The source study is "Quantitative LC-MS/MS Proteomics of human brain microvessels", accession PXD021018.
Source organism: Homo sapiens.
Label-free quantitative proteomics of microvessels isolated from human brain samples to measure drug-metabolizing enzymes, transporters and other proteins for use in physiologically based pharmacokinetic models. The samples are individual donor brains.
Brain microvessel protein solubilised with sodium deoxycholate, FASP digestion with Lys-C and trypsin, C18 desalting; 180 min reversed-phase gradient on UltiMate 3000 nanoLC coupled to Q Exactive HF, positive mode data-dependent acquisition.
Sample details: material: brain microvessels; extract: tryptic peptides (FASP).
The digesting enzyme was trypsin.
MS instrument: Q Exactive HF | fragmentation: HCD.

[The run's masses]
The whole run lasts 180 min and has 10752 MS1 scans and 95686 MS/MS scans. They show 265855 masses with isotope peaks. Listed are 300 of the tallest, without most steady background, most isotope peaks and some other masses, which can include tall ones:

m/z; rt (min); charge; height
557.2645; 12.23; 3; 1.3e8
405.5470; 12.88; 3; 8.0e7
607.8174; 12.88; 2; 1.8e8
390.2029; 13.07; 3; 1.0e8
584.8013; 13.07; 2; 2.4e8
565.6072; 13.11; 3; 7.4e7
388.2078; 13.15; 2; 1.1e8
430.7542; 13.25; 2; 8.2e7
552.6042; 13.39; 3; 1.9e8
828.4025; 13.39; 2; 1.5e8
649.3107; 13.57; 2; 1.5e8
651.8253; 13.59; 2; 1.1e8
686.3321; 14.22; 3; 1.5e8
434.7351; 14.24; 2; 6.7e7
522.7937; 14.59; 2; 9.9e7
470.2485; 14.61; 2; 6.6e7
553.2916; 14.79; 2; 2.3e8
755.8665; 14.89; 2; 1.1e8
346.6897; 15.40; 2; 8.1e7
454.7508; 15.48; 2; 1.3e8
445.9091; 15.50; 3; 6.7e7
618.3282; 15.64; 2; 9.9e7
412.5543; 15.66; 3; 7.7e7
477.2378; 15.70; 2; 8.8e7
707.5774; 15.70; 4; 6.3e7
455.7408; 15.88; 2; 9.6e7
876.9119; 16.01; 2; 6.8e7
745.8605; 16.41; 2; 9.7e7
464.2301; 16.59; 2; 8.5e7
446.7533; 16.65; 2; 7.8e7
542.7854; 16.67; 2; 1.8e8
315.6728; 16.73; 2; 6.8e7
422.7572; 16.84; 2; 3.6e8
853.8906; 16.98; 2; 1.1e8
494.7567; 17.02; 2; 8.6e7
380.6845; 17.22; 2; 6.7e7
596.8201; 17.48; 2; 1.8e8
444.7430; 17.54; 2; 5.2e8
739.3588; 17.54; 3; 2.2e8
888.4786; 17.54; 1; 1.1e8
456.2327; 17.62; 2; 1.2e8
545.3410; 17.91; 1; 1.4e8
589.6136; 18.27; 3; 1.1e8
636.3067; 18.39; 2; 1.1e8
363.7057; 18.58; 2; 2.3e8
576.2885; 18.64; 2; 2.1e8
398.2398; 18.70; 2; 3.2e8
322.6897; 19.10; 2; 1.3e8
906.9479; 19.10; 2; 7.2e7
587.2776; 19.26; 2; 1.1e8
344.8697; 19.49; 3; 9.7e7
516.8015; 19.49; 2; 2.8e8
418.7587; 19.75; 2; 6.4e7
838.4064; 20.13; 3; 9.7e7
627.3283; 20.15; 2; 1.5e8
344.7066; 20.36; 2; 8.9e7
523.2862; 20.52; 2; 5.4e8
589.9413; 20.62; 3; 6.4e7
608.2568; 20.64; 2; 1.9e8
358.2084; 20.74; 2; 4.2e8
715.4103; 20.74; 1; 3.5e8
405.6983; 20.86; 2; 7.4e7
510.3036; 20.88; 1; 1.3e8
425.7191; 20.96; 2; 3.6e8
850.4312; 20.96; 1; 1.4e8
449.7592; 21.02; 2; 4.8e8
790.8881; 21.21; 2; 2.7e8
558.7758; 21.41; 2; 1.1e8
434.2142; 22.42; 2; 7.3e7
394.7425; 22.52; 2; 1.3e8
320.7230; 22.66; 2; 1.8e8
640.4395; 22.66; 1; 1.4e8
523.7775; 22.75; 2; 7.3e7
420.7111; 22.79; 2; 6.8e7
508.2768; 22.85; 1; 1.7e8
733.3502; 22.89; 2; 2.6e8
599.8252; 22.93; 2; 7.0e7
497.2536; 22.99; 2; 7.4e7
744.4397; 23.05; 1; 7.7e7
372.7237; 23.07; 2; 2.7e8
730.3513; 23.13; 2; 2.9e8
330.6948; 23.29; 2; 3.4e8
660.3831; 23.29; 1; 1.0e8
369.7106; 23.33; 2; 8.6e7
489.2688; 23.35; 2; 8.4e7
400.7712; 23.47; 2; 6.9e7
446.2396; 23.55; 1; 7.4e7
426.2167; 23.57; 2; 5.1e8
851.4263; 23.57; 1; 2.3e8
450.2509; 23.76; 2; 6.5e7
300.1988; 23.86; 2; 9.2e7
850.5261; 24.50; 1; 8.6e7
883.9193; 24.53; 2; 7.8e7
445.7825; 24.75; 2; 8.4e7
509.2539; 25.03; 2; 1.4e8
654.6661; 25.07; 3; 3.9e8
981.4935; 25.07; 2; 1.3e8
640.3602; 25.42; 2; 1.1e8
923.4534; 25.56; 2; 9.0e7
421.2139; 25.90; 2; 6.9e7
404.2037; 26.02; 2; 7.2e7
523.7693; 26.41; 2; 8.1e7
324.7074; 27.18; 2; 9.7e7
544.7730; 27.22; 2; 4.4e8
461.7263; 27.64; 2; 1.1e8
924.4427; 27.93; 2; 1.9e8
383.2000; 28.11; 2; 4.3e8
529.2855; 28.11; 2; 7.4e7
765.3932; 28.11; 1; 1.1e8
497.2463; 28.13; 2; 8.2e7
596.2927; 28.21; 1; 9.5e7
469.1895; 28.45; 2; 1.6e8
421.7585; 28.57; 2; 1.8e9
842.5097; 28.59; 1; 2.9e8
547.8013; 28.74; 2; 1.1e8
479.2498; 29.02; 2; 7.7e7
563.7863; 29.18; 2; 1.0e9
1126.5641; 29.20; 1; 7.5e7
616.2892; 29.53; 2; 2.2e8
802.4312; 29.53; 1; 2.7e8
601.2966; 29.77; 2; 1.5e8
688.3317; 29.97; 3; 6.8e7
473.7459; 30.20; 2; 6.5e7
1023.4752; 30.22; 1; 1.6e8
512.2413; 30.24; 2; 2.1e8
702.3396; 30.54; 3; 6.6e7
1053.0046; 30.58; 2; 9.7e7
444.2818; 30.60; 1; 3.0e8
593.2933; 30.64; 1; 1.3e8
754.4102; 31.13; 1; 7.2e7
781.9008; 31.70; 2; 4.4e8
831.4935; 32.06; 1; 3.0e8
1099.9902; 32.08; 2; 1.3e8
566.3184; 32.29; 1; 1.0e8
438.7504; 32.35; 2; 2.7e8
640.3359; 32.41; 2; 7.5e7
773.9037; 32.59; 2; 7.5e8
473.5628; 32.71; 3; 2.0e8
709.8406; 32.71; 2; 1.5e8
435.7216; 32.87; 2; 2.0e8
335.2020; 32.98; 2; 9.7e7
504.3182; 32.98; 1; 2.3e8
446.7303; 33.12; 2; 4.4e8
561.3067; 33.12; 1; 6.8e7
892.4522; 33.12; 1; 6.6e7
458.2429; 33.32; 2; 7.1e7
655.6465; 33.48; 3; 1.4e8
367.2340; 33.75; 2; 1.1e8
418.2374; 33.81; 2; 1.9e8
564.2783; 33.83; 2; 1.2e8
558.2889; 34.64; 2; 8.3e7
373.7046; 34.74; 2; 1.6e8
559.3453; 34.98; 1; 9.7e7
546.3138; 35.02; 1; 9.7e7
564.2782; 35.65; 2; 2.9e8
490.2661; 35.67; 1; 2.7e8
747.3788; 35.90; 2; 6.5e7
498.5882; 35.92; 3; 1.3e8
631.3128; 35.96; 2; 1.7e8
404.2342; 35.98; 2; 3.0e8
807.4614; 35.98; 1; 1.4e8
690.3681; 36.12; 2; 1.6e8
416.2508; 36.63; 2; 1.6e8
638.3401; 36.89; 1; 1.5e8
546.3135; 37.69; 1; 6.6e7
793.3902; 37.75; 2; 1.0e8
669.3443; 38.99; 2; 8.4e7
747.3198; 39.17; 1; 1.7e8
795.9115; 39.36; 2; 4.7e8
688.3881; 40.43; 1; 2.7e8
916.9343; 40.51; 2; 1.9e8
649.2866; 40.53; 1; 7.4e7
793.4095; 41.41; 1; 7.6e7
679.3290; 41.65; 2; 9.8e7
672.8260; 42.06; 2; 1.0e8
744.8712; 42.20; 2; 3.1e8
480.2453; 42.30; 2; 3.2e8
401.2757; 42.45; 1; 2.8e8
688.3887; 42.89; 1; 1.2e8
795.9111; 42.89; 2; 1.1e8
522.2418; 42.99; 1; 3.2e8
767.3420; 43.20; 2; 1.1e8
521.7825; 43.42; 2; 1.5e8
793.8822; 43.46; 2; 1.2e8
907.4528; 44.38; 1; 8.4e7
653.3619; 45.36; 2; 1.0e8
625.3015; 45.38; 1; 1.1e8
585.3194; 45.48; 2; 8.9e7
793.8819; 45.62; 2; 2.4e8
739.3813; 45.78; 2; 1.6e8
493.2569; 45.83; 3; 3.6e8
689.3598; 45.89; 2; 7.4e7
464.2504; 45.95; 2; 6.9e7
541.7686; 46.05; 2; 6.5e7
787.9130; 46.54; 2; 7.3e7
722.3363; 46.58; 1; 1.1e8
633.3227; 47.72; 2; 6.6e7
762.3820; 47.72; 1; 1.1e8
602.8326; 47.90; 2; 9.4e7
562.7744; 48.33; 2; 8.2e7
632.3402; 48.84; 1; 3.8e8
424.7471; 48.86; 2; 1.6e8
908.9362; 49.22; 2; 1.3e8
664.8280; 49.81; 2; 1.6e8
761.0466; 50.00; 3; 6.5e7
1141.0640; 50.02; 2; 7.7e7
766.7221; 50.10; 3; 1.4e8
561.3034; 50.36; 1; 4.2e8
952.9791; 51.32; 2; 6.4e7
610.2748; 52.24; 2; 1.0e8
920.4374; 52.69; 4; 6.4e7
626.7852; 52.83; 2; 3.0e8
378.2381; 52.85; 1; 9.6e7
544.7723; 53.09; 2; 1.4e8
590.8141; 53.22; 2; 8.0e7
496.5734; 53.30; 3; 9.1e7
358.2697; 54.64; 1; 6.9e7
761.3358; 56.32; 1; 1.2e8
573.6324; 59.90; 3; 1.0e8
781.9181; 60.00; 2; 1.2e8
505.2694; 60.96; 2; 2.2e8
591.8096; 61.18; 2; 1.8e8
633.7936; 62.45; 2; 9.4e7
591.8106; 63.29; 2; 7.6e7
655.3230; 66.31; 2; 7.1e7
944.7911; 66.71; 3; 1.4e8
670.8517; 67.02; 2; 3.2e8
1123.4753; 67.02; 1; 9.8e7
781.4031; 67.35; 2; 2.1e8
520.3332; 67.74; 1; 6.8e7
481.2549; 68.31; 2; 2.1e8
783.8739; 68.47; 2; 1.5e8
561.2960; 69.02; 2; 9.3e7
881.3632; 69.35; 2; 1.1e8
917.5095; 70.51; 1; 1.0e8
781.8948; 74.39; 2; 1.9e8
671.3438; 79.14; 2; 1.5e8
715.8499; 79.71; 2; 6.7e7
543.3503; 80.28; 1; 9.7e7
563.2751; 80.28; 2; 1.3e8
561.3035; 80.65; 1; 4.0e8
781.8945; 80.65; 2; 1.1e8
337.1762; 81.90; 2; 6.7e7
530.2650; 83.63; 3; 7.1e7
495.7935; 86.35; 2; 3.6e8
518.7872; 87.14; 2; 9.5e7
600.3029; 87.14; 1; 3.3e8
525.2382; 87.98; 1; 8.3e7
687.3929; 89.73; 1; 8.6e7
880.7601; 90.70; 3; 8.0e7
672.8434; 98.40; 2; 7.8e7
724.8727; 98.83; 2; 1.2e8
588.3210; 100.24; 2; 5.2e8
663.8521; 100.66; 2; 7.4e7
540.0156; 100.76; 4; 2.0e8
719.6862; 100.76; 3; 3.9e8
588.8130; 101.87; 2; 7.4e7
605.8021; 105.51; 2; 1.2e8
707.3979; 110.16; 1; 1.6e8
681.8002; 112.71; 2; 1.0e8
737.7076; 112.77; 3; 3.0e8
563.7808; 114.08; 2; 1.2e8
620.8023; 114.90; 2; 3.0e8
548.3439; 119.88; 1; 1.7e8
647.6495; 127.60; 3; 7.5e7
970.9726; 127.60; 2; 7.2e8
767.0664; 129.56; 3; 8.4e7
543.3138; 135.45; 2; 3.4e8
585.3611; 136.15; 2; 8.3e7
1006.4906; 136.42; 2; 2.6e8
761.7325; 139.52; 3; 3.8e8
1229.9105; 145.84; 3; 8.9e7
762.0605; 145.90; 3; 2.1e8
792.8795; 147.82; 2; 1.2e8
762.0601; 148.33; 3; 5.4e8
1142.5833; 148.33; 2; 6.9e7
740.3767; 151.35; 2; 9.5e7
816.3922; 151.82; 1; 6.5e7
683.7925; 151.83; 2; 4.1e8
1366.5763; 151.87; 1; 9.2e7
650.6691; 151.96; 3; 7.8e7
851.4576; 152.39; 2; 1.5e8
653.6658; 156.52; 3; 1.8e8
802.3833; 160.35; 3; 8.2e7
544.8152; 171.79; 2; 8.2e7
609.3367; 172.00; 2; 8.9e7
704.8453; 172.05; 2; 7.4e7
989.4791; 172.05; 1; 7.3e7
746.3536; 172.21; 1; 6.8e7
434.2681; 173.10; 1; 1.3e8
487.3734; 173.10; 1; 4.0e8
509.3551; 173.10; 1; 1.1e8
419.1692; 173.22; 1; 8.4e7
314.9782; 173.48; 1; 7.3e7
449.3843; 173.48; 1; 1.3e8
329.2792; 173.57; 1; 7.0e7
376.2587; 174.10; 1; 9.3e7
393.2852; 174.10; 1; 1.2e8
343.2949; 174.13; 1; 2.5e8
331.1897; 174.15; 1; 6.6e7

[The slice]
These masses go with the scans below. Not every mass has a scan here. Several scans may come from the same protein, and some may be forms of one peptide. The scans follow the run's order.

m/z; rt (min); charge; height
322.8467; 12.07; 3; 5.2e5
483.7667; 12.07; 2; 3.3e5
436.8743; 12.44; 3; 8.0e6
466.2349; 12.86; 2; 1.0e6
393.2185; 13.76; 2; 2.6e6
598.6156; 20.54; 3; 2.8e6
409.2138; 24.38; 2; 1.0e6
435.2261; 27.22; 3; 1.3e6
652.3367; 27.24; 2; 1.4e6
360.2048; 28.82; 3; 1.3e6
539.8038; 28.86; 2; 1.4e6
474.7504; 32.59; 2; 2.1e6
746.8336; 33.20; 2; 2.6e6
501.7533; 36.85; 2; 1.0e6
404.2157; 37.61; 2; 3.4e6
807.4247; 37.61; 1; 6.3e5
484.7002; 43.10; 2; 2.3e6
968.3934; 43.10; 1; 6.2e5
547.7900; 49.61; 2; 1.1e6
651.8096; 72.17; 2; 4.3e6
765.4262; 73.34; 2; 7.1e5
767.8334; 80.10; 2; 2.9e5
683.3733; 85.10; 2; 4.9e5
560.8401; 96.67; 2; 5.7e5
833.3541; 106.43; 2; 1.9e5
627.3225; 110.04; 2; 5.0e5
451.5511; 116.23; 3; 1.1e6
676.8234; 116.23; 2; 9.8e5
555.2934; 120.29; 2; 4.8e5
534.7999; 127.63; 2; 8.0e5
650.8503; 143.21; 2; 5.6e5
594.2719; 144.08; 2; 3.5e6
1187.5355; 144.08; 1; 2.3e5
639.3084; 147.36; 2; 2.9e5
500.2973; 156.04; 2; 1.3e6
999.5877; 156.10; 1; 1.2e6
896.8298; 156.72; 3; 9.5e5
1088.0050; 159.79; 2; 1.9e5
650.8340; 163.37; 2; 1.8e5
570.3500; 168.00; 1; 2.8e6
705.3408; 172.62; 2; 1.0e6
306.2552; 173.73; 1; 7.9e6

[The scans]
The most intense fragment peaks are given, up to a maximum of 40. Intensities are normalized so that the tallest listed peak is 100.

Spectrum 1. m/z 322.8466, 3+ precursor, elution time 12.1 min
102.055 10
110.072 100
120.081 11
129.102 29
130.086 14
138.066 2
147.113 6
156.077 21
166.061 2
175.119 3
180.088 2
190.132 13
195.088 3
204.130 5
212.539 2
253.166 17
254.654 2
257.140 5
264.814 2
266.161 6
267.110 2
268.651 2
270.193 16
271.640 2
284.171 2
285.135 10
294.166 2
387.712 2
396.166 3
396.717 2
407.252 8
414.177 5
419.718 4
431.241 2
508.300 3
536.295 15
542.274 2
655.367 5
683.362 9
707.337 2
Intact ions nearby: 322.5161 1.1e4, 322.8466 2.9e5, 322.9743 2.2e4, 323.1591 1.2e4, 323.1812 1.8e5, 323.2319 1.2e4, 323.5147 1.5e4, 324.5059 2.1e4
Suggested sequence: LRHEFHK
Reliability: 0.98
Peak assignments:
102.06: imm(E)
110.07: imm(H)
120.08: imm(F)
129.10: y(1)-H2O
130.09: y(1)-NH3
147.11: y(1)
204.13: b(3)++
253.17: b(2)-NH3
257.14: int. FH-CO
266.16: y(2)-H2O
267.11: int. HE
268.65: b(4)++
270.19: b(2)
271.64: y(4)-H2O++
284.17: y(2)
285.14: int. FH
294.17: int. RH
396.17: int. HEF-H2O
407.25: b(3)
414.18: int. HEF
431.24: y(3)
508.30: a(4)
536.30: b(4)
542.27: y(4)-H2O
655.37: a(5)
683.36: b(5)

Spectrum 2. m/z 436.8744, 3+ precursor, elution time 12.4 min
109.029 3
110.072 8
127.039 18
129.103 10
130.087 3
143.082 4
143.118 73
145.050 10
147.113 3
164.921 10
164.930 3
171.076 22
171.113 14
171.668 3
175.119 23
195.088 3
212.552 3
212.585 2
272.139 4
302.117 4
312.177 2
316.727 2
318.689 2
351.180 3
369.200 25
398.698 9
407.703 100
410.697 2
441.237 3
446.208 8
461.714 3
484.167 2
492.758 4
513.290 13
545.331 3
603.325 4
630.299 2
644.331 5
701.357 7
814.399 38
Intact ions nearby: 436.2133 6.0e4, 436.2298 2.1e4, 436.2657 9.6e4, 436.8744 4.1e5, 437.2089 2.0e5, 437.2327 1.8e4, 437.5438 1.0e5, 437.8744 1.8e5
Suggested sequence: SSGQTFGFGQHR
Reliability: 0.60
Peak assignments:
110.07: imm(H)
175.12: y(1)
312.18: y(2)
351.18: y(6)++
644.33: y(5)
701.36: y(6)

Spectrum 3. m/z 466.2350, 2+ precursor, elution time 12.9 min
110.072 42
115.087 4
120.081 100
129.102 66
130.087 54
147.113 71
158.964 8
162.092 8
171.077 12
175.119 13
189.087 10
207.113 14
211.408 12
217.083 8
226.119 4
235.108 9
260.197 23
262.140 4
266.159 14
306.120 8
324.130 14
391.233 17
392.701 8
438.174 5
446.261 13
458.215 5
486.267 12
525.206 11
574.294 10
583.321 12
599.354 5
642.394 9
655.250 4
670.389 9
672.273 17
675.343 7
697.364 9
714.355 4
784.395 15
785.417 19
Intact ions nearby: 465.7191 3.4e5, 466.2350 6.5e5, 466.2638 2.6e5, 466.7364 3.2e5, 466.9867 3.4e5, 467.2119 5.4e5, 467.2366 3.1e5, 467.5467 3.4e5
Suggested sequence: FSNHGEIK
Reliability: 0.99
Peak assignments:
110.07: imm(H)
120.08: imm(F)
129.10: y(1)-H2O
130.09: y(1)-NH3
147.11: y(1)
207.11: a(2)
235.11: b(2)
260.20: y(2)
306.12: int. HGE-H2O
324.13: int. HGE
392.70: y(7)++
438.17: int. NHGE
446.26: y(4)
583.32: y(5)
655.25: b(6)-NH3
672.27: b(6)
697.36: y(6)
784.40: y(7)

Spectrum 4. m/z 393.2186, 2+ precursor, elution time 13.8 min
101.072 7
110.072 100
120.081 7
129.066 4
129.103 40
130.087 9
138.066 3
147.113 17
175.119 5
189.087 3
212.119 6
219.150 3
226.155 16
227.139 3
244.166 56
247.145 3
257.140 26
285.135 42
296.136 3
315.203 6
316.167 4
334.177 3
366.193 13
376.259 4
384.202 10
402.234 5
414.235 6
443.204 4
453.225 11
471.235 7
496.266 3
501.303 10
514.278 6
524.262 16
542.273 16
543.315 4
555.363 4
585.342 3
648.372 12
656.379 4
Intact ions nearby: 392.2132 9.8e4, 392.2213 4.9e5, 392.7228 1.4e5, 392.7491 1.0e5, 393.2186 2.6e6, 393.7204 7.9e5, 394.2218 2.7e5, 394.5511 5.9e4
Suggested sequence: HFVSAPK
Reliability: 0.99
Peak assignments:
110.07: imm(H)
120.08: imm(F)
129.10: y(1)-H2O
130.09: y(1)-NH3
147.11: y(1)
219.15: int. FV-CO
226.16: y(2)-H2O
227.14: y(2)-NH3
244.17: y(2)
247.15: int. FV
257.14: a(2)
285.14: b(2)
315.20: y(3)
316.17: int. FVS-H2O
334.18: int. FVS
366.19: b(3)-H2O
384.20: b(3)
402.23: y(4)
453.23: b(4)-H2O
471.24: b(4)
501.30: y(5)
514.28: a(5)
524.26: b(5)-H2O
542.27: b(5)
648.37: y(6)

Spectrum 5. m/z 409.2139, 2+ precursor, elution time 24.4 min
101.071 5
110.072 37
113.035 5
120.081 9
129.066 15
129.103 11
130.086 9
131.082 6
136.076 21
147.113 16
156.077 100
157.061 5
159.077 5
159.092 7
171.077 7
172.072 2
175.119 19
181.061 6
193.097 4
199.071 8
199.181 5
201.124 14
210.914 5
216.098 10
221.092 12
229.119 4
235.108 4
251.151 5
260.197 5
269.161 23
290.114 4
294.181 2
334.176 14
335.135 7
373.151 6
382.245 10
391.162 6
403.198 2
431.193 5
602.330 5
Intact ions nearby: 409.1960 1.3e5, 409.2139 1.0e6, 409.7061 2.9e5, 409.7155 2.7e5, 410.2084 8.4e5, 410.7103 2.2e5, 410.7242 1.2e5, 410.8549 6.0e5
Suggested sequence: TNGYLIH
Reliability: 0.90
Peak assignments:
110.07: imm(H)
136.08: imm(Y)
156.08: y(1)
172.07: int. NG
193.10: int. GY-CO
199.07: b(2)-NH3
216.10: b(2)
221.09: int. GY
251.15: y(2)-H2O
269.16: y(2)
334.18: int. GYL
335.14: int. NGY
382.25: y(3)
602.33: y(5)

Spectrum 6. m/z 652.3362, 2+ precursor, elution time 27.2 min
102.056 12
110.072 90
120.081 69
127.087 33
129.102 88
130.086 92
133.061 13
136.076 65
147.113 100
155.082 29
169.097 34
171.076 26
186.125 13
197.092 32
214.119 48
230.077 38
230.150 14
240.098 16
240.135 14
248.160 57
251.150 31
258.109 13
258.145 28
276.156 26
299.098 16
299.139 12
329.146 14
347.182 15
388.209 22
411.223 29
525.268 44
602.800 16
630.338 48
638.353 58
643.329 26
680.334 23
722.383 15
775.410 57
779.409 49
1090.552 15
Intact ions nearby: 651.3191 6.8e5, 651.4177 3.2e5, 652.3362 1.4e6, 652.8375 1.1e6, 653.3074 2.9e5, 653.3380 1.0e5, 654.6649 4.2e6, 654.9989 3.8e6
Suggested sequence: VNDSLHLNYTK
Reliability: 0.99
Peak assignments:
110.07: imm(H)
129.10: y(1)-H2O
130.09: y(1)-NH3
136.08: imm(Y)
147.11: y(1)
186.13: a(2)
197.09: b(2)-NH3
214.12: b(2)
230.08: int. ND
230.15: y(2)-H2O
248.16: y(2)
251.15: int. LH
329.15: b(3)
388.21: y(6)++
411.22: y(3)
525.27: y(4)
602.80: y(10)++
638.35: y(5)
643.33: prec-H2O++
775.41: y(6)
779.41: b(7)
1090.55: y(9)

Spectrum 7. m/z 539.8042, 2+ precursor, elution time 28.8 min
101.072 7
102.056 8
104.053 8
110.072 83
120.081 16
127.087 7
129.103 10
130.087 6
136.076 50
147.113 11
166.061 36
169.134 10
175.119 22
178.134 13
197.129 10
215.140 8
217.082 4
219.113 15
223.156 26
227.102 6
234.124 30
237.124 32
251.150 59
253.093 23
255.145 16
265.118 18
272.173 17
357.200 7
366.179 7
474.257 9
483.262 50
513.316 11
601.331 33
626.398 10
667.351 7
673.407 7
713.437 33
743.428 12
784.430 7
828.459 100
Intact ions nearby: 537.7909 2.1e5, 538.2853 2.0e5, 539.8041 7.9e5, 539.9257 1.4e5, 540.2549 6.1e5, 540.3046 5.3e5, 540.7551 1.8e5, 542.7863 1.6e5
Suggested sequence: LHDSIQIPR
Reliability: 0.99
Peak assignments:
101.07: imm(Q)
110.07: imm(H)
175.12: y(1)
223.16: a(2)
251.15: b(2)
253.09: int. HD
255.15: y(2)-NH3
272.17: y(2)
366.18: b(3)
474.26: y(8)-H2O++
483.26: y(8)++
513.32: y(4)
626.40: y(5)
713.44: y(6)
828.46: y(7)

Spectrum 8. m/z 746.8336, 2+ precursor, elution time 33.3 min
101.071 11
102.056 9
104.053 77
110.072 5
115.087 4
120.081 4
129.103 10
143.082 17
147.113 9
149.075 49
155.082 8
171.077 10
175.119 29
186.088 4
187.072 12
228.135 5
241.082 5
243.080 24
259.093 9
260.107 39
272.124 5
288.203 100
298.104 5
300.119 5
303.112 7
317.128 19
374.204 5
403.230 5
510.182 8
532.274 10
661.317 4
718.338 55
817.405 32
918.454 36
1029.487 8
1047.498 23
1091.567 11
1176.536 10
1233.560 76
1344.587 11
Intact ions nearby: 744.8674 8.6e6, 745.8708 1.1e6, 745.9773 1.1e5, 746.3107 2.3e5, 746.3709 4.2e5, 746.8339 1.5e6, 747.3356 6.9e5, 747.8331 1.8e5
Suggested sequence: MQGEETVGEEDIR
Reliability: 0.99
Peak assignments:
101.07: imm(Q)
102.06: imm(E)
104.05: imm(M)
175.12: y(1)
186.09: int. QG
187.07: int. GE
241.08: int. EE-H2O
243.08: b(2)-NH3
259.09: int. EE
260.11: b(2)
288.20: y(2)
317.13: b(3)
403.23: y(3)
532.27: y(4)
661.32: y(5)
718.34: y(6)
817.41: y(7)
918.45: y(8)
1029.49: y(9)-H2O
1047.50: y(9)
1176.54: y(10)
1233.56: y(11)
1344.59: y(12)-NH3

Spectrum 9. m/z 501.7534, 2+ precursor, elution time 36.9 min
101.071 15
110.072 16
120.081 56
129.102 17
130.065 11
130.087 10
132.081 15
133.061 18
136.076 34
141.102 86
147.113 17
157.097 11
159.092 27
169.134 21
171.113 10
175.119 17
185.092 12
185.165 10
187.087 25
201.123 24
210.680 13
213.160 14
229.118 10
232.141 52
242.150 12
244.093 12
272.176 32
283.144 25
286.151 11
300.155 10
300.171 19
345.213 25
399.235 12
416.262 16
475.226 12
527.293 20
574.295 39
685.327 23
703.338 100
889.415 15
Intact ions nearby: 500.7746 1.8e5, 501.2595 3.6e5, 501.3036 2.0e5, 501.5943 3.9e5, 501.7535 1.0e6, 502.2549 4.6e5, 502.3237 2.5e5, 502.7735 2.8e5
Suggested sequence: LWEVQDGR
Reliability: 0.99
Peak assignments:
101.07: imm(Q)
159.09: imm(W)
175.12: y(1)
232.14: y(2)
272.18: a(2)
300.17: b(2)
475.23: y(4)
574.30: y(5)
685.33: y(6)-H2O
703.34: y(6)
889.42: y(7)

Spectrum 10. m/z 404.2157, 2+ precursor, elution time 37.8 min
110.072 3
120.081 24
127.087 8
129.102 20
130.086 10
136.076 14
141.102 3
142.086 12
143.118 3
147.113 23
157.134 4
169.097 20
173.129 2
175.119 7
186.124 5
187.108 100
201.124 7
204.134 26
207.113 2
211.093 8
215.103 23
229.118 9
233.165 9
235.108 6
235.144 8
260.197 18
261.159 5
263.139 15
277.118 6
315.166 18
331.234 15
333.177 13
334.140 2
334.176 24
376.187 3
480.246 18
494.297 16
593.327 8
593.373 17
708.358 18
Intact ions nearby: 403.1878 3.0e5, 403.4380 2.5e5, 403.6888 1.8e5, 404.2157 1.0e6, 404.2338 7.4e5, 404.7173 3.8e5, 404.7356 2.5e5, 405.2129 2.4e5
Suggested sequence: VDLFEGK
Reliability: 0.99
Peak assignments:
120.08: imm(F)
129.10: y(1)-H2O
130.09: y(1)-NH3
147.11: y(1)
186.12: y(2)-H2O
187.11: a(2)
201.12: int. DL-CO
204.13: y(2)
215.10: b(2)
229.12: int. DL
233.17: int. LF-CO
261.16: int. LF
277.12: int. FE
315.17: y(3)-H2O
333.18: y(3)
334.14: int. FEG
376.19: int. DLF
480.25: y(4)
593.33: y(5)
708.36: y(6)

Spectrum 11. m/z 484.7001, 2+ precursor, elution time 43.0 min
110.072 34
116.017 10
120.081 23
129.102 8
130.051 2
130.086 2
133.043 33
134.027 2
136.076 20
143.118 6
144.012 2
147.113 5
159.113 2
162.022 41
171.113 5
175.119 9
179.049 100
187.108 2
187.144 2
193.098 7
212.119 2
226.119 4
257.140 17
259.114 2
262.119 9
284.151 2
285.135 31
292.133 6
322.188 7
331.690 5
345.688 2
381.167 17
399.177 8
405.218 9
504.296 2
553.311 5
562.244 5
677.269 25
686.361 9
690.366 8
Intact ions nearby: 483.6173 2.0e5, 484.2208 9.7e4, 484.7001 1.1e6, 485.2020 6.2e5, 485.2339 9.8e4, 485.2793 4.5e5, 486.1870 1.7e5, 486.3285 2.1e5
Suggested sequence: HFNYDIC[Carbamidomethyl]
Reliability: 0.98
Peak assignments:
110.07: imm(H)
120.08: imm(F)
133.04: imm(C(cam))
136.08: imm(Y)
179.05: y(1)
257.14: a(2)
262.12: int. FN
285.14: b(2)
292.13: y(2)
381.17: b(3)-H2O
399.18: b(3)
562.24: b(4)
677.27: b(5)

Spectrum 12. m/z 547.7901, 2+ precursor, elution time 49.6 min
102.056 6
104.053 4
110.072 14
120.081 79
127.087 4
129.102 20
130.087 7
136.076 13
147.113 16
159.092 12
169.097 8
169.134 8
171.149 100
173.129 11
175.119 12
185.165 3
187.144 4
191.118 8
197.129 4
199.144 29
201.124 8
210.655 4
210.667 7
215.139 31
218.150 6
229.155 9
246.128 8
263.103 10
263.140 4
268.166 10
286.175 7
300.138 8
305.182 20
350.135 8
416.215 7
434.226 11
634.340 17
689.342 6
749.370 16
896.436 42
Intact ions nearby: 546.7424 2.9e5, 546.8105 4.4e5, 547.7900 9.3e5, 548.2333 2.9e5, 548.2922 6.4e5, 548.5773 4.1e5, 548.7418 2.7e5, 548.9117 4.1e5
Suggested sequence: VVFDSIESAK
Reliability: 0.99
Peak assignments:
102.06: imm(E)
120.08: imm(F)
129.10: y(1)-H2O
130.09: y(1)-NH3
147.11: y(1)
171.15: a(2)
199.14: b(2)
201.12: y(2)-NH3
218.15: y(2)
263.10: int. FD
305.18: y(3)
350.14: int. FDS
416.22: y(4)-H2O
434.23: y(4)
634.34: y(6)
749.37: y(7)
896.44: y(8)

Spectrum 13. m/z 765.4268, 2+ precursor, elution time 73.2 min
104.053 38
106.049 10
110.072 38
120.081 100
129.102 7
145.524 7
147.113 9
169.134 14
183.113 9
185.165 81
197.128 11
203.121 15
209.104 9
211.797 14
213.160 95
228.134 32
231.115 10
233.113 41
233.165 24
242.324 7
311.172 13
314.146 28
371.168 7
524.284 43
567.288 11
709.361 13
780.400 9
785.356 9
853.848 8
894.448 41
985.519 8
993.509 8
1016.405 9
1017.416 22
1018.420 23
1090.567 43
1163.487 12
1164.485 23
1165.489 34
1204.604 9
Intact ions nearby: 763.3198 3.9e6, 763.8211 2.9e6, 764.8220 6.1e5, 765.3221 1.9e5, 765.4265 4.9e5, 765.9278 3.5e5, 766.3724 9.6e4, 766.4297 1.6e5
Suggested sequence: VILNPVNAGQPLHAS
Reliability: 0.99
Peak assignments:
106.05: y(1)
110.07: imm(H)
169.13: int. PV-CO
185.17: a(2)
197.13: int. PV
209.10: int. HA
213.16: b(2)
228.13: int. LN
311.17: int. NPV
314.15: y(3)
371.17: int. NAGQ
524.28: y(5)
567.29: int. PVNAGQ
709.36: y(7)
780.40: y(8)
894.45: y(9)
993.51: y(10)
1090.57: y(11)
1204.60: y(12)

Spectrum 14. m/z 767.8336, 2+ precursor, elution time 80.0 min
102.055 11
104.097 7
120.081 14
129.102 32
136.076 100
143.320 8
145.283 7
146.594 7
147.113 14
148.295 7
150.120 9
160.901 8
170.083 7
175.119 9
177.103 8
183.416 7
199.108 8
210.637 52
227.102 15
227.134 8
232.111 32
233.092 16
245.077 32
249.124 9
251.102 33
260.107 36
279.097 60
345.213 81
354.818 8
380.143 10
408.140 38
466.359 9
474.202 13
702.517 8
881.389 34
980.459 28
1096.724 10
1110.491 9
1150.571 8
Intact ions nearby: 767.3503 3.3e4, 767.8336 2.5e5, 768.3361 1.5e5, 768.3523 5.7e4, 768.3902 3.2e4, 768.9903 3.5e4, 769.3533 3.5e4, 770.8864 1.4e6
Suggested sequence: YDEFVEDYEPTK
Reliability: 0.99
Peak assignments:
102.06: imm(E)
120.08: imm(F)
129.10: y(1)-H2O
136.08: imm(Y)
147.11: y(1)
199.11: int. PT
227.10: int. EP
245.08: int. DE
251.10: a(2)
279.10: b(2)
345.21: y(3)
380.14: a(3)
408.14: b(3)
881.39: y(7)
980.46: y(8)
1110.49: y(9)-NH3

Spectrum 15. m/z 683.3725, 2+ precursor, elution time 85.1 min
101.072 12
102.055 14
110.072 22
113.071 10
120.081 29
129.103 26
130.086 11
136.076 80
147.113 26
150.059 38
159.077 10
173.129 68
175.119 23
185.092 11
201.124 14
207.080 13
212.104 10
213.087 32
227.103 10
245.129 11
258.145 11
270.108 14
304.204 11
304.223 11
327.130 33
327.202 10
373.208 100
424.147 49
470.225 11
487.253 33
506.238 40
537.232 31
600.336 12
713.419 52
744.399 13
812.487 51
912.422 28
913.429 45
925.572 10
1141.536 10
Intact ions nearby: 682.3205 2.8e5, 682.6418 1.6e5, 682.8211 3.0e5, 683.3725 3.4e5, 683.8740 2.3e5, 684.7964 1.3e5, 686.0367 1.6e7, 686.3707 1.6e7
Suggested sequence: GGPDNLVLLNPEK
Reliability: 0.99
Peak assignments:
102.06: imm(E)
129.10: y(1)-H2O
130.09: y(1)-NH3
147.11: y(1)
185.09: int. PD-CO
212.10: b(3)
213.09: int. PD
227.10: int. PE
258.15: y(2)-H2O
270.11: int. GPD
327.13: b(4)
327.20: int. NLV
373.21: y(3)
424.15: b(5)-NH3
470.23: y(4)-NH3
487.25: y(4)
537.23: b(6)-NH3
600.34: y(5)
713.42: y(6)
812.49: y(7)
925.57: y(8)

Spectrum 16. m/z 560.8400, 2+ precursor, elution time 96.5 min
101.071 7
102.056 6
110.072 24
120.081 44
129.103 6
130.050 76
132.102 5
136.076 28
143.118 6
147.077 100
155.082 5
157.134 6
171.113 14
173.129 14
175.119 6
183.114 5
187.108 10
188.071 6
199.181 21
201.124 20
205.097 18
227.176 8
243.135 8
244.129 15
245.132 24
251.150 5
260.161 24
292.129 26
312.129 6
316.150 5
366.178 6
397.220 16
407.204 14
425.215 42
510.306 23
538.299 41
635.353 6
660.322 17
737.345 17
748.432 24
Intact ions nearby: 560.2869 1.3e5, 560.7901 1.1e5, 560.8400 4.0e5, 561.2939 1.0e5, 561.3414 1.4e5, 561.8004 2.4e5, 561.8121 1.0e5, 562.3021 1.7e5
Suggested sequence: ISSHIPLIIQ
Reliability: 0.99
Peak assignments:
101.07: imm(Q)
110.07: imm(H)
130.05: y(1)-NH3
147.08: y(1)
173.13: a(2)
183.11: b(2)-H2O
199.18: int. LI-CO
201.12: b(2)
227.18: int. LI
243.14: y(2)-NH3
251.15: int. HI
260.16: y(2)
312.13: int. SSH
397.22: a(4)
407.20: b(4)-H2O
425.22: b(4)
510.31: a(5)
538.30: b(5)
635.35: b(6)
748.43: b(7)

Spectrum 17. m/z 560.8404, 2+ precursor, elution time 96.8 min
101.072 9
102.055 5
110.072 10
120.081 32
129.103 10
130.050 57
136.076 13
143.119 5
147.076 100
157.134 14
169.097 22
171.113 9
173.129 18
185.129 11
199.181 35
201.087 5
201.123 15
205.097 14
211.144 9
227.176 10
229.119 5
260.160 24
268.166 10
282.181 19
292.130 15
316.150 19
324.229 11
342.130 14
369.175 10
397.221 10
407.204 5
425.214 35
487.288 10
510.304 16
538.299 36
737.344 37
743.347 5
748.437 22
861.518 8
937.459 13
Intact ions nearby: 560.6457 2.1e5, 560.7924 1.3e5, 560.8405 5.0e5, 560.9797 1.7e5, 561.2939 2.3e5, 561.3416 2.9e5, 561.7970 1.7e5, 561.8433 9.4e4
The same precursor as scan 16 and at about the same time. Shared peaks include scan 16's b(2), b(4), b(5), b(7), y(1) and y(2).
Suggested sequence: ISSHIPLIIQ
Reliability: 0.99
Peak assignments:
101.07: imm(Q)
110.07: imm(H)
130.05: y(1)-NH3
147.08: y(1)
173.13: a(2)
199.18: int. LI-CO
201.12: b(2)
211.14: int. IP
227.18: int. LI
260.16: y(2)
324.23: int. IPL
397.22: a(4)
407.20: b(4)-H2O
425.21: b(4)
510.30: a(5)
538.30: b(5)
748.44: b(7)
861.52: b(8)

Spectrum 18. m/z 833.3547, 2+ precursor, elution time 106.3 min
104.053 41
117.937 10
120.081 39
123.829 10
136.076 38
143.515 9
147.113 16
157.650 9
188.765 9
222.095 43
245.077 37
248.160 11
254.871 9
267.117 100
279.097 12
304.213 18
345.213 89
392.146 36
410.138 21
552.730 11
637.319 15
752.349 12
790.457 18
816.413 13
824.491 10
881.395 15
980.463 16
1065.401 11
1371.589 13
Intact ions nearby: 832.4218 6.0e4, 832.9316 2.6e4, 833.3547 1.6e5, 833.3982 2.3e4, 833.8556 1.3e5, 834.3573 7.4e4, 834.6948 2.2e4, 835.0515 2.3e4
Against scan 14, the neutral mass is about 131.04 Da heavier. Shared peaks include that scan's y(1), y(3), y(7) and y(8). Moved by the same mass: that scan's b(2) to 410.14 (b(3) here).
Suggested sequence: MYDEFVEDYEPTK
Reliability: 0.99
Peak assignments:
104.05: imm(M)
120.08: imm(F)
136.08: imm(Y)
147.11: y(1)
245.08: int. DE
248.16: y(2)
267.12: a(2)
279.10: int. YD
345.21: y(3)
392.15: int. DEF
410.14: b(3)
637.32: y(5)
752.35: y(6)
881.40: y(7)
980.46: y(8)
1371.59: y(11)

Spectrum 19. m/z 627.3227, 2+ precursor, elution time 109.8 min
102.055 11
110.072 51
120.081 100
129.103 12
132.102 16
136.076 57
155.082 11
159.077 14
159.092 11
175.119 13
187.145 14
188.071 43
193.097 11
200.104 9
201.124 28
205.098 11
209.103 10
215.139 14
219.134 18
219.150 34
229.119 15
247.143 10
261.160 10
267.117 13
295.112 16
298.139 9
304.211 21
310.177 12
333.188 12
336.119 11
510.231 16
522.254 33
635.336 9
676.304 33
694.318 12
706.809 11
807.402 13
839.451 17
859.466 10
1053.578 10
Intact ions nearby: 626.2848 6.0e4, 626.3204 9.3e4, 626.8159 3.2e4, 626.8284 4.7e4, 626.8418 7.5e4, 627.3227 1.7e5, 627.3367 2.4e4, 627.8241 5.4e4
Suggested sequence: HAVSDPSILDSL
Reliability: 0.99
Peak assignments:
110.07: imm(H)
132.10: y(1)
201.12: y(2)-H2O
209.10: b(2)
219.13: y(2)
510.23: b(5)
676.30: b(7)-H2O
694.32: b(7)
807.40: b(8)

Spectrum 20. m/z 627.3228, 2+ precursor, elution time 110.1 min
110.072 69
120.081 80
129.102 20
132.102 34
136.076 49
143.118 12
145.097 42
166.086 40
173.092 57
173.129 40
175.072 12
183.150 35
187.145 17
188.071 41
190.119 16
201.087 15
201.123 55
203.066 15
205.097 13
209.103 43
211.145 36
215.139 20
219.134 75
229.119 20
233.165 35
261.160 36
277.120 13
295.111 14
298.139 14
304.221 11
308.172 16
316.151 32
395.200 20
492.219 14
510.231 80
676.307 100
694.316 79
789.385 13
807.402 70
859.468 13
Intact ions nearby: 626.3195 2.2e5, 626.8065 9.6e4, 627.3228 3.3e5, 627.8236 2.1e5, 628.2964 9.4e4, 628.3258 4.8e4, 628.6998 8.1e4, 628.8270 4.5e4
Same precursor as scan 19 and at about the same time. Shared peaks include that scan's b(2), b(5), b(7), b(8), y(1) and y(2).
Suggested sequence: HAVSDPSILDSL
Reliability: 0.99
Peak assignments:
110.07: imm(H)
132.10: y(1)
175.07: int. SD-CO
201.12: y(2)-H2O
203.07: int. SD
209.10: b(2)
219.13: y(2)
229.12: int. LD
308.17: b(3)
316.15: y(3)-H2O
395.20: b(4)
492.22: b(5)-H2O
510.23: b(5)
676.31: b(7)-H2O
694.32: b(7)
789.39: b(8)-H2O
807.40: b(8)

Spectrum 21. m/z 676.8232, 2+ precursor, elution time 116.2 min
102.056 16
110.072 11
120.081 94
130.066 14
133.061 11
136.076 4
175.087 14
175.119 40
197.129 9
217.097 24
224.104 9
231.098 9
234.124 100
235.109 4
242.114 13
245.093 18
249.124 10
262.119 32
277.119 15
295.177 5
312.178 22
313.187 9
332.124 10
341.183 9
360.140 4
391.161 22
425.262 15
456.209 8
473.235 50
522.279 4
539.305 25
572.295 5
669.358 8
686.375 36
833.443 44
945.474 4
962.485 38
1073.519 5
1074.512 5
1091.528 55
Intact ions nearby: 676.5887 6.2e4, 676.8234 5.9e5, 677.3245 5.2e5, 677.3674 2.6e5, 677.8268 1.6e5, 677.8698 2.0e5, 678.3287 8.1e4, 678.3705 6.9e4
Suggested sequence: NFEEFFNLHR
Reliability: 0.99
Peak assignments:
102.06: imm(E)
110.07: imm(H)
120.08: imm(F)
175.12: y(1)
234.12: a(2)
245.09: b(2)-NH3
249.12: int. FE-CO
262.12: b(2)
277.12: int. FE
312.18: y(2)
391.16: b(3)
425.26: y(3)
473.24: y(7)-NH3++
522.28: y(4)-NH3
539.31: y(4)
686.38: y(5)
833.44: y(6)
962.49: y(7)
1073.52: y(8)-H2O
1091.53: y(8)

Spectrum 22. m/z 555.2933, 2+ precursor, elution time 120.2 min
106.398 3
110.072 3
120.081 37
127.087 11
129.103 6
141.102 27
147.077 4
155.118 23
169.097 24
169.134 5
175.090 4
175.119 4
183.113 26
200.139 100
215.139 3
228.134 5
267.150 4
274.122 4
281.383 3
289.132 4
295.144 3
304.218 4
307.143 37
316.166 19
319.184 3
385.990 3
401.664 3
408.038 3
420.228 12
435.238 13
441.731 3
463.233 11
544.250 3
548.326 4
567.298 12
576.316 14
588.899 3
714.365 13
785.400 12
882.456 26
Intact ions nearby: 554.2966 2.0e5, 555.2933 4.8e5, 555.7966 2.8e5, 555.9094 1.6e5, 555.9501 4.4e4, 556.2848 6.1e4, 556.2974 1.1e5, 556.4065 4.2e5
Suggested sequence: NIPAFFLC[Carbamidomethyl]K
Reliability: 0.99
Peak assignments:
120.08: imm(F)
129.10: y(1)-H2O
141.10: int. PA-CO
169.10: int. PA
200.14: a(2)
228.13: b(2)
267.15: int. FF-CO
274.12: int. LC[Carbamidomethyl]
289.13: y(2)-H2O
295.14: int. FF
307.14: y(2)
316.17: int. PAF
420.23: y(3)
441.73: y(7)++
463.23: int. PAFF
567.30: y(4)
576.32: int. PAFFL
714.37: y(5)
785.40: y(6)
882.46: y(7)

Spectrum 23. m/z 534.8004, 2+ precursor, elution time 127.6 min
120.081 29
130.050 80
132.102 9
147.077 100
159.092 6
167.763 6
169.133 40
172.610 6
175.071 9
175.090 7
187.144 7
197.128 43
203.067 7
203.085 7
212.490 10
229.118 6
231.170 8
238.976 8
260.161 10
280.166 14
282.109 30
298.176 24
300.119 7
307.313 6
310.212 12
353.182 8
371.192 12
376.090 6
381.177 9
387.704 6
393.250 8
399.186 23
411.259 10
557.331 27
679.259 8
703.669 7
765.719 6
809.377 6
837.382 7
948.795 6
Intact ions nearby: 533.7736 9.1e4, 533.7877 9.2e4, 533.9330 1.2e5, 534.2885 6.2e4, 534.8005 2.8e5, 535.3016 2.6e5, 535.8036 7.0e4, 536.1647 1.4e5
Suggested sequence: DSPVLPVTLQ
Reliability: 0.99
Peak assignments:
130.05: y(1)-NH3
147.08: y(1)
169.13: int. PV-CO
175.07: a(2)
197.13: int. PV
203.07: b(2)
260.16: y(2)
280.17: int. PVT-H2O
282.11: b(3)-H2O
298.18: int. PVT
300.12: b(3)
310.21: int. PVL
371.19: a(4)
381.18: b(4)-H2O
399.19: b(4)
411.26: int. LPVT
557.33: y(5)

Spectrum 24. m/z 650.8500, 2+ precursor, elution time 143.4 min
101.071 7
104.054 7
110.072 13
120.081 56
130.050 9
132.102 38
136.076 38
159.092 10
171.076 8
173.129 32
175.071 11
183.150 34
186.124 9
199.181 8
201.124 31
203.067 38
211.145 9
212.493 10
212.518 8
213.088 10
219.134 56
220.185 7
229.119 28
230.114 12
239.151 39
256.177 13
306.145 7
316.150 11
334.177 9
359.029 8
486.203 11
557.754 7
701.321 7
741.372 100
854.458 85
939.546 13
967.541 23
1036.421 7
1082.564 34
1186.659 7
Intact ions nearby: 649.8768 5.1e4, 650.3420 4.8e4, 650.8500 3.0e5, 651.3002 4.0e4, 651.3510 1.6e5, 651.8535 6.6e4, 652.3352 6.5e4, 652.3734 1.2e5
Suggested sequence: VRPC[Carbamidomethyl]IDLIDSL
Reliability: 0.99
Peak assignments:
132.10: y(1)
175.07: int. DS-CO
201.12: y(2)-H2O
203.07: int. DS
219.13: y(2)
229.12: int. ID
239.15: b(2)-NH3
256.18: b(2)
316.15: y(3)-H2O
486.20: int. PC[Carbamidomethyl]ID
741.37: b(6)
854.46: b(7)
939.55: a(8)
967.54: b(8)
1082.56: b(9)

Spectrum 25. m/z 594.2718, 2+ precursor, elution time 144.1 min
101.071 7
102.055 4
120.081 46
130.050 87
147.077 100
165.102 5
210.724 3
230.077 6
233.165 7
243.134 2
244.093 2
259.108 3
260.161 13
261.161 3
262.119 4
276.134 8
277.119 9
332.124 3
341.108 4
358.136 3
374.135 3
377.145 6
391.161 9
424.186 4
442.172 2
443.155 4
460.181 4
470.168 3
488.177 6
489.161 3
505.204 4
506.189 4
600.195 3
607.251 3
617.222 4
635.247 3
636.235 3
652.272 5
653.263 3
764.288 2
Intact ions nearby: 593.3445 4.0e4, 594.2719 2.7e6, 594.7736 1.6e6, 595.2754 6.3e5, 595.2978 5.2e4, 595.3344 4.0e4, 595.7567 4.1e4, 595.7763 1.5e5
Suggested sequence: FQDNFEFIQ
Reliability: 0.99
Peak assignments:
101.07: imm(Q)
102.06: imm(E)
120.08: imm(F)
130.05: y(1)-NH3
147.08: y(1)
230.08: int. DN
233.17: int. FI-CO
243.13: y(2)-NH3
244.09: int. QD
259.11: b(2)-NH3
260.16: y(2)
261.16: int. FI
262.12: int. NF
276.13: b(2)
277.12: int. FE
358.14: int. QDN
374.14: b(3)-NH3
377.15: int. DNF
391.16: b(3)
424.19: int. FEF
488.18: b(4)-NH3
505.20: b(4)
506.19: int. DNFE
635.25: b(5)-NH3
652.27: b(5)
764.29: b(6)-NH3

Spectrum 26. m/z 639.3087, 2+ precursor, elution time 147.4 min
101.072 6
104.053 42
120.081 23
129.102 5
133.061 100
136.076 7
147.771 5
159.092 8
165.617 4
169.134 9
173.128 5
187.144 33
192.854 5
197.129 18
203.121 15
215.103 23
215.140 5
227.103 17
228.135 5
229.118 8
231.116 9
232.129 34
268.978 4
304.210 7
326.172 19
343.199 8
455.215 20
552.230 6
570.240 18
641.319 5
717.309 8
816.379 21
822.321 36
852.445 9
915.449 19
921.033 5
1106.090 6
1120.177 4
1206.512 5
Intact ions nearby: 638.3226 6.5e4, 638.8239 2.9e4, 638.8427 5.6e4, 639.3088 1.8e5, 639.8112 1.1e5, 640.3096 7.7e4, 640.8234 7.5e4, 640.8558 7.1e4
Suggested sequence: FPEVEDVVMVN
Reliability: 0.99
Peak assignments:
104.05: imm(M)
120.08: imm(F)
133.06: y(1)
203.12: int. VM-CO
215.10: y(2)-NH3
227.10: int. PE
229.12: int. EV
231.12: int. VM
232.13: y(2)
326.17: int. PEV
455.22: int. PEVE
570.24: int. PEVED
717.31: b(6)
816.38: b(7)
915.45: b(8)

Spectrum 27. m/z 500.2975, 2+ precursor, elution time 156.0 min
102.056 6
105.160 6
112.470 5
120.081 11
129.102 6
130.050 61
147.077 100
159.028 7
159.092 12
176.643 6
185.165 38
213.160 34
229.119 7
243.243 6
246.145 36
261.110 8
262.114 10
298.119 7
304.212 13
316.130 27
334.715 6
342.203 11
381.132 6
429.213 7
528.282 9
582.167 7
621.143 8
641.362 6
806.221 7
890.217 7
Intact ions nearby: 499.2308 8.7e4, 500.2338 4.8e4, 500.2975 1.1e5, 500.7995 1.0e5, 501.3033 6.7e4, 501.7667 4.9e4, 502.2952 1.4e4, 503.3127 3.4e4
Suggested sequence: LVEWIIVQ
Reliability: 0.99
Peak assignments:
102.06: imm(E)
130.05: y(1)-NH3
147.08: y(1)
159.09: imm(W)
185.17: a(2)
213.16: b(2)
229.12: y(2)-NH3
246.15: y(2)
298.12: int. EW-H2O
316.13: int. EW
342.20: b(3)
429.21: int. EWI
528.28: b(4)
641.36: b(5)

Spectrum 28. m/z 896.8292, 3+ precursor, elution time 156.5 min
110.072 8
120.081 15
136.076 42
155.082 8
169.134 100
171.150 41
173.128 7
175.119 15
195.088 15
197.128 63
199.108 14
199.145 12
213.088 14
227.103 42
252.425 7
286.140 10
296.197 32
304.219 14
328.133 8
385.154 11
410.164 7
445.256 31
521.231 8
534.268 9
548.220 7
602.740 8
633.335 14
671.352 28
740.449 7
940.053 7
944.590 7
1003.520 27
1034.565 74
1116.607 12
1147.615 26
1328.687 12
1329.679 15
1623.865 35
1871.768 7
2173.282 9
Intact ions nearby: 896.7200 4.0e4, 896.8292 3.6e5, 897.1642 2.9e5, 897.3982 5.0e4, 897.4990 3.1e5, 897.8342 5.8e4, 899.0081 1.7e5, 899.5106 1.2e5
Suggested sequence: VVPVPEPPLHPVVPDLPSSVVFPDR
Reliability: 0.90
Peak assignments:
110.07: imm(H)
120.08: imm(F)
169.13: int. VP-CO
171.15: a(2)
175.12: y(1)
197.13: int. VP
199.11: int. PE-CO
199.15: b(2)
213.09: int. PD
227.10: int. PE
296.20: b(3)
445.26: int. PPLH
534.27: y(4)
633.34: y(5)
671.35: int. PEPPLH
1003.52: y(9)
1034.57: y(19)++
1116.61: y(10)
1147.62: y(21)++
1328.69: y(12)
1329.68: y(12) iso1
1623.87: y(15)

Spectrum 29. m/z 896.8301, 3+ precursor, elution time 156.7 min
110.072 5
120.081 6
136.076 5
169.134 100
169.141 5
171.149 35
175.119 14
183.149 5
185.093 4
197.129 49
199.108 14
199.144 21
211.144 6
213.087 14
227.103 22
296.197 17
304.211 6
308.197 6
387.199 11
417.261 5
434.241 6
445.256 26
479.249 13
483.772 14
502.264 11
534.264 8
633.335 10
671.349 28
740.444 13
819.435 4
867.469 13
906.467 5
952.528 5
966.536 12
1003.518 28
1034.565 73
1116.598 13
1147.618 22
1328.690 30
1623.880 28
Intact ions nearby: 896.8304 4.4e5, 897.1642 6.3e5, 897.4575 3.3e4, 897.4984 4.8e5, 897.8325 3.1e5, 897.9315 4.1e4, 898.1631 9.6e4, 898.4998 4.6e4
Same precursor as scan 28 and at about the same time. The peaks in common include that scan's y(4), y(5), y(9), y(10), y(12), y(15), y(19)++ and y(21)++.
Suggested sequence: VVPVPEPPLHPVVPDLPSSVVFPDR
Reliability: 0.99
Peak assignments:
110.07: imm(H)
120.08: imm(F)
169.13: int. VP-CO
171.15: a(2)
175.12: y(1)
183.15: int. PL-CO
185.09: int. PS
197.13: int. VP
199.11: int. PE-CO
199.14: b(2)
211.14: int. PL
213.09: int. PD
227.10: int. PE
296.20: b(3)
308.20: int. PPL
387.20: y(3)
445.26: int. PPLH
502.26: y(9)++
534.26: y(4)
633.34: y(5)
671.35: int. PEPPLH
819.44: y(7)
906.47: y(8)
1003.52: y(9)
1034.57: y(19)++
1116.60: y(10)
1147.62: y(21)++
1328.69: y(12)
1623.88: y(15)

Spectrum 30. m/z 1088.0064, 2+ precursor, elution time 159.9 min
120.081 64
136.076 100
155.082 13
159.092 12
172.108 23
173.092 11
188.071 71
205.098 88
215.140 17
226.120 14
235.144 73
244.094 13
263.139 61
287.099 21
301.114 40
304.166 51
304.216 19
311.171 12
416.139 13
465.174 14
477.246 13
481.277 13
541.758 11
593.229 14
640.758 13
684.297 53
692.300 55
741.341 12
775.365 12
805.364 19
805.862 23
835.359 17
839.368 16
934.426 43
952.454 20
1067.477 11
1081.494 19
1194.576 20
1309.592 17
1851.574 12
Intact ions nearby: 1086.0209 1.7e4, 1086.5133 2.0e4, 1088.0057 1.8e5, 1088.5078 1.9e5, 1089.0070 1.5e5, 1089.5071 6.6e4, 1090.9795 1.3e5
Suggested sequence: LEPHDDQVFLDGNEVYVW
Reliability: 0.99
Peak assignments:
120.08: imm(F)
136.08: imm(Y)
159.09: imm(W)
205.10: y(1)
215.14: a(2)
235.14: int. VY-CO
244.09: int. DQ
263.14: int. VY
287.10: int. DGN
301.11: int. GNE
304.17: y(2)
416.14: int. DGNE
465.17: int. PHDD
477.25: b(4)
593.23: int. PHDDQ
692.30: int. PHDDQV
805.36: b(14)++
805.86: b(14)++ iso1
835.36: b(7)
934.43: b(8)
1081.49: b(9)
1194.58: b(10)

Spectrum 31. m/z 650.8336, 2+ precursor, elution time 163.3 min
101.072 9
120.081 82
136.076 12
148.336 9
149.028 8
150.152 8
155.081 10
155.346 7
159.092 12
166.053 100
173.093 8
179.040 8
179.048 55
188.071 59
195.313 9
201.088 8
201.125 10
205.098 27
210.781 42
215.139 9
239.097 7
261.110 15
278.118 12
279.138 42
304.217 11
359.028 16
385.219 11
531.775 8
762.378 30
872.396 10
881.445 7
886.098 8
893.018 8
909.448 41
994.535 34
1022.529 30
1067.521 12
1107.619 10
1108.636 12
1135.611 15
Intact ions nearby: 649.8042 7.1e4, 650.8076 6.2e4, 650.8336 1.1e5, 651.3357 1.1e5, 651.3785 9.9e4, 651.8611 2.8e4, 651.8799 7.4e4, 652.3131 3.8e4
Suggested sequence: RLDFTEFLLM[Oxidation]
Reliability: 0.99
Peak assignments:
120.08: imm(F)
166.05: y(1)
215.14: y(2)-CH4SO
279.14: y(2)
385.22: b(3)
762.38: b(6)
909.45: b(7)
994.54: a(8)
1022.53: b(8)
1107.62: a(9)
1135.61: b(9)

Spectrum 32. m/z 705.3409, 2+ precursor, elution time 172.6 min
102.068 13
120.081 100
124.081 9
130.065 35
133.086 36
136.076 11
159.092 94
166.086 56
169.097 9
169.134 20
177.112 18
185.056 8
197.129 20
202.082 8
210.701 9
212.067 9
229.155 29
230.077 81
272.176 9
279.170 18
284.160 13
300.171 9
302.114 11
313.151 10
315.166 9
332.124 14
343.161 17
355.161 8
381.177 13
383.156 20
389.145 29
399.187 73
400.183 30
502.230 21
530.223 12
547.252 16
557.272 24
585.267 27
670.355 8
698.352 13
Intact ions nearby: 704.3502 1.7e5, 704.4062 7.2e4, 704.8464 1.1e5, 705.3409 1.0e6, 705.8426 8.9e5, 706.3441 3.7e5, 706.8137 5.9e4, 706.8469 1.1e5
Suggested sequence: DNLGFPVSDWLF
Reliability: 0.99
Peak assignments:
120.08: imm(F)
159.09: imm(W)
166.09: y(1)
169.13: int. PV-CO
197.13: int. PV
202.08: a(2)
212.07: b(2)-H2O
230.08: b(2)
272.18: int. WL-CO
279.17: y(2)
284.16: int. PVS
300.17: int. WL
302.11: int. DW
315.17: a(3)
343.16: b(3)
383.16: b(4)-NH3
389.15: int. SDW
399.19: int. PVSD
400.18: b(4)
502.23: int. SDWL
530.22: b(5)-NH3
547.25: b(5)
585.27: int. PVSDW
698.35: int. PVSDWL

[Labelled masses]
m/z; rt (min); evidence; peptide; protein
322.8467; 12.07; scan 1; LRHEFHK; MX1
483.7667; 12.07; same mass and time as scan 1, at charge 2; LRHEFHK; MX1
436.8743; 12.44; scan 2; SSGQTFGFGQHR (uncertain); FLG2, a contaminant, if the peptide is right
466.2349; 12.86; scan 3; FSNHGEIK; SSB
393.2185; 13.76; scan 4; HFVSAPK; NPTN
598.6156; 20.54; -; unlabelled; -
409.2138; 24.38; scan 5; TNGYLIH; HSD17B12
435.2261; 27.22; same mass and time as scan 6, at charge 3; VNDSLHLNYTK; MAPRE3
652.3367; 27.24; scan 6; VNDSLHLNYTK; MAPRE3
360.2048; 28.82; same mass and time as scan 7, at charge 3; LHDSIQIPR; DMD
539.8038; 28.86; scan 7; LHDSIQIPR; DMD
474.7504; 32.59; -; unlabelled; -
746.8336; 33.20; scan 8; MQGEETVGEEDIR; MX1
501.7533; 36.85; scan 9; LWEVQDGR; CMPK2
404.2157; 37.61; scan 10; VDLFEGK; TAGLN
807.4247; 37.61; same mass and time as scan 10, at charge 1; VDLFEGK; TAGLN
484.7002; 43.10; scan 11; HFNYDIC[Carbamidomethyl]; DMD
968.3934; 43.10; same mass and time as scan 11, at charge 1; HFNYDIC[Carbamidomethyl]; DMD
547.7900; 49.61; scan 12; VVFDSIESAK; SSB
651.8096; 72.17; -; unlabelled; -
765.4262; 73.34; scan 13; VILNPVNAGQPLHAS; ITPR3
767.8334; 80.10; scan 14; YDEFVEDYEPTK; RALA (or a close relative)
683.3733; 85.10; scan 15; GGPDNLVLLNPEK; ADD1
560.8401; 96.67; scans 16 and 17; ISSHIPLIIQ; MX1
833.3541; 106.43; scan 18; MYDEFVEDYEPTK; RALA (or a close relative)
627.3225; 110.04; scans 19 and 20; HAVSDPSILDSL; EIF2S1
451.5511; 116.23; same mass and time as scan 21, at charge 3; NFEEFFNLHR; MX1
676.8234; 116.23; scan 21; NFEEFFNLHR; MX1
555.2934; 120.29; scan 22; NIPAFFLC[Carbamidomethyl]K; ACTL6A (or a close relative)
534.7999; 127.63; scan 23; DSPVLPVTLQ; NPTN
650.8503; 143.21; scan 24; VRPC[Carbamidomethyl]IDLIDSL; MX1 (or a close relative)
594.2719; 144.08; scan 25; FQDNFEFIQ; MAPRE3
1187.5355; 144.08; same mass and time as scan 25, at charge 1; FQDNFEFIQ; MAPRE3
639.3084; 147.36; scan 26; FPEVEDVVMVN; EIF2S1
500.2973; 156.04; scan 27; LVEWIIVQ; TAGLN
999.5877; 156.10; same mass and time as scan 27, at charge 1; LVEWIIVQ; TAGLN
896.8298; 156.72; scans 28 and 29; VVPVPEPPLHPVVPDLPSSVVFPDR; CMPK2
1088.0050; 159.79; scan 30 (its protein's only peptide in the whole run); LEPHDDQVFLDGNEVYVW; SEC62 (rests on one peptide)
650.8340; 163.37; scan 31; RLDFTEFLLM[Oxidation]; FLG2, a contaminant
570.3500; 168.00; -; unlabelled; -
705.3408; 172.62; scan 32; DNLGFPVSDWLF; ZMPSTE24
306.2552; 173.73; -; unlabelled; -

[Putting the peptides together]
- Scans 1, 8, 16, 17, 21 and 24: 5 peptides of Interferon-induced GTP-binding protein Mx1 (MX1, P20591). These scans cover residues 49-59, 390-402, 407-413, 491-500 and 592-601 of its 662 residues. 1 of the peptides could also come from a close relative.
- Scans 3 and 12: 2 peptides of Lupus La protein (SSB, P05455). These scans cover residues 156-165 and 253-260 of its 408 residues.
- Scans 4 and 23: 2 peptides of Neuroplastin (NPTN, Q9Y639). These scans cover residues 160-169 and 221-227 of its 398 residues.
- Scans 6 and 25: 2 peptides of Microtubule-associated protein RP/EB family member 3 (MAPRE3, Q9UPY8). These scans cover residues 24-34 and 101-109 of its 281 residues.
- Scans 7 and 11: 2 peptides of Dystrophin (DMD, P11532). These scans cover residues 3238-3246 and 3331-3337 of its 3685 residues.
- Scans 9, 28 and 29: 2 peptides of UMP-CMP kinase 2, mitochondrial (CMPK2, Q5EBM0). These scans cover residues 176-183 and 192-216 of its 449 residues.
- Scans 10 and 27: 2 peptides of Transgelin (TAGLN, Q01995). These scans cover residues 30-37 and 115-121 of its 201 residues.
- Scans 14 and 18: 2 peptides of Ras-related protein Ral-A (RALA, P11233). These scans cover residues 35-47 of its 206 residues. Each could also come from a close relative.
- Scans 19, 20 and 26: 2 peptides of Eukaryotic translation initiation factor 2 subunit 1 (EIF2S1, P05198). These scans cover residues 13-23 and 155-166 of its 315 residues.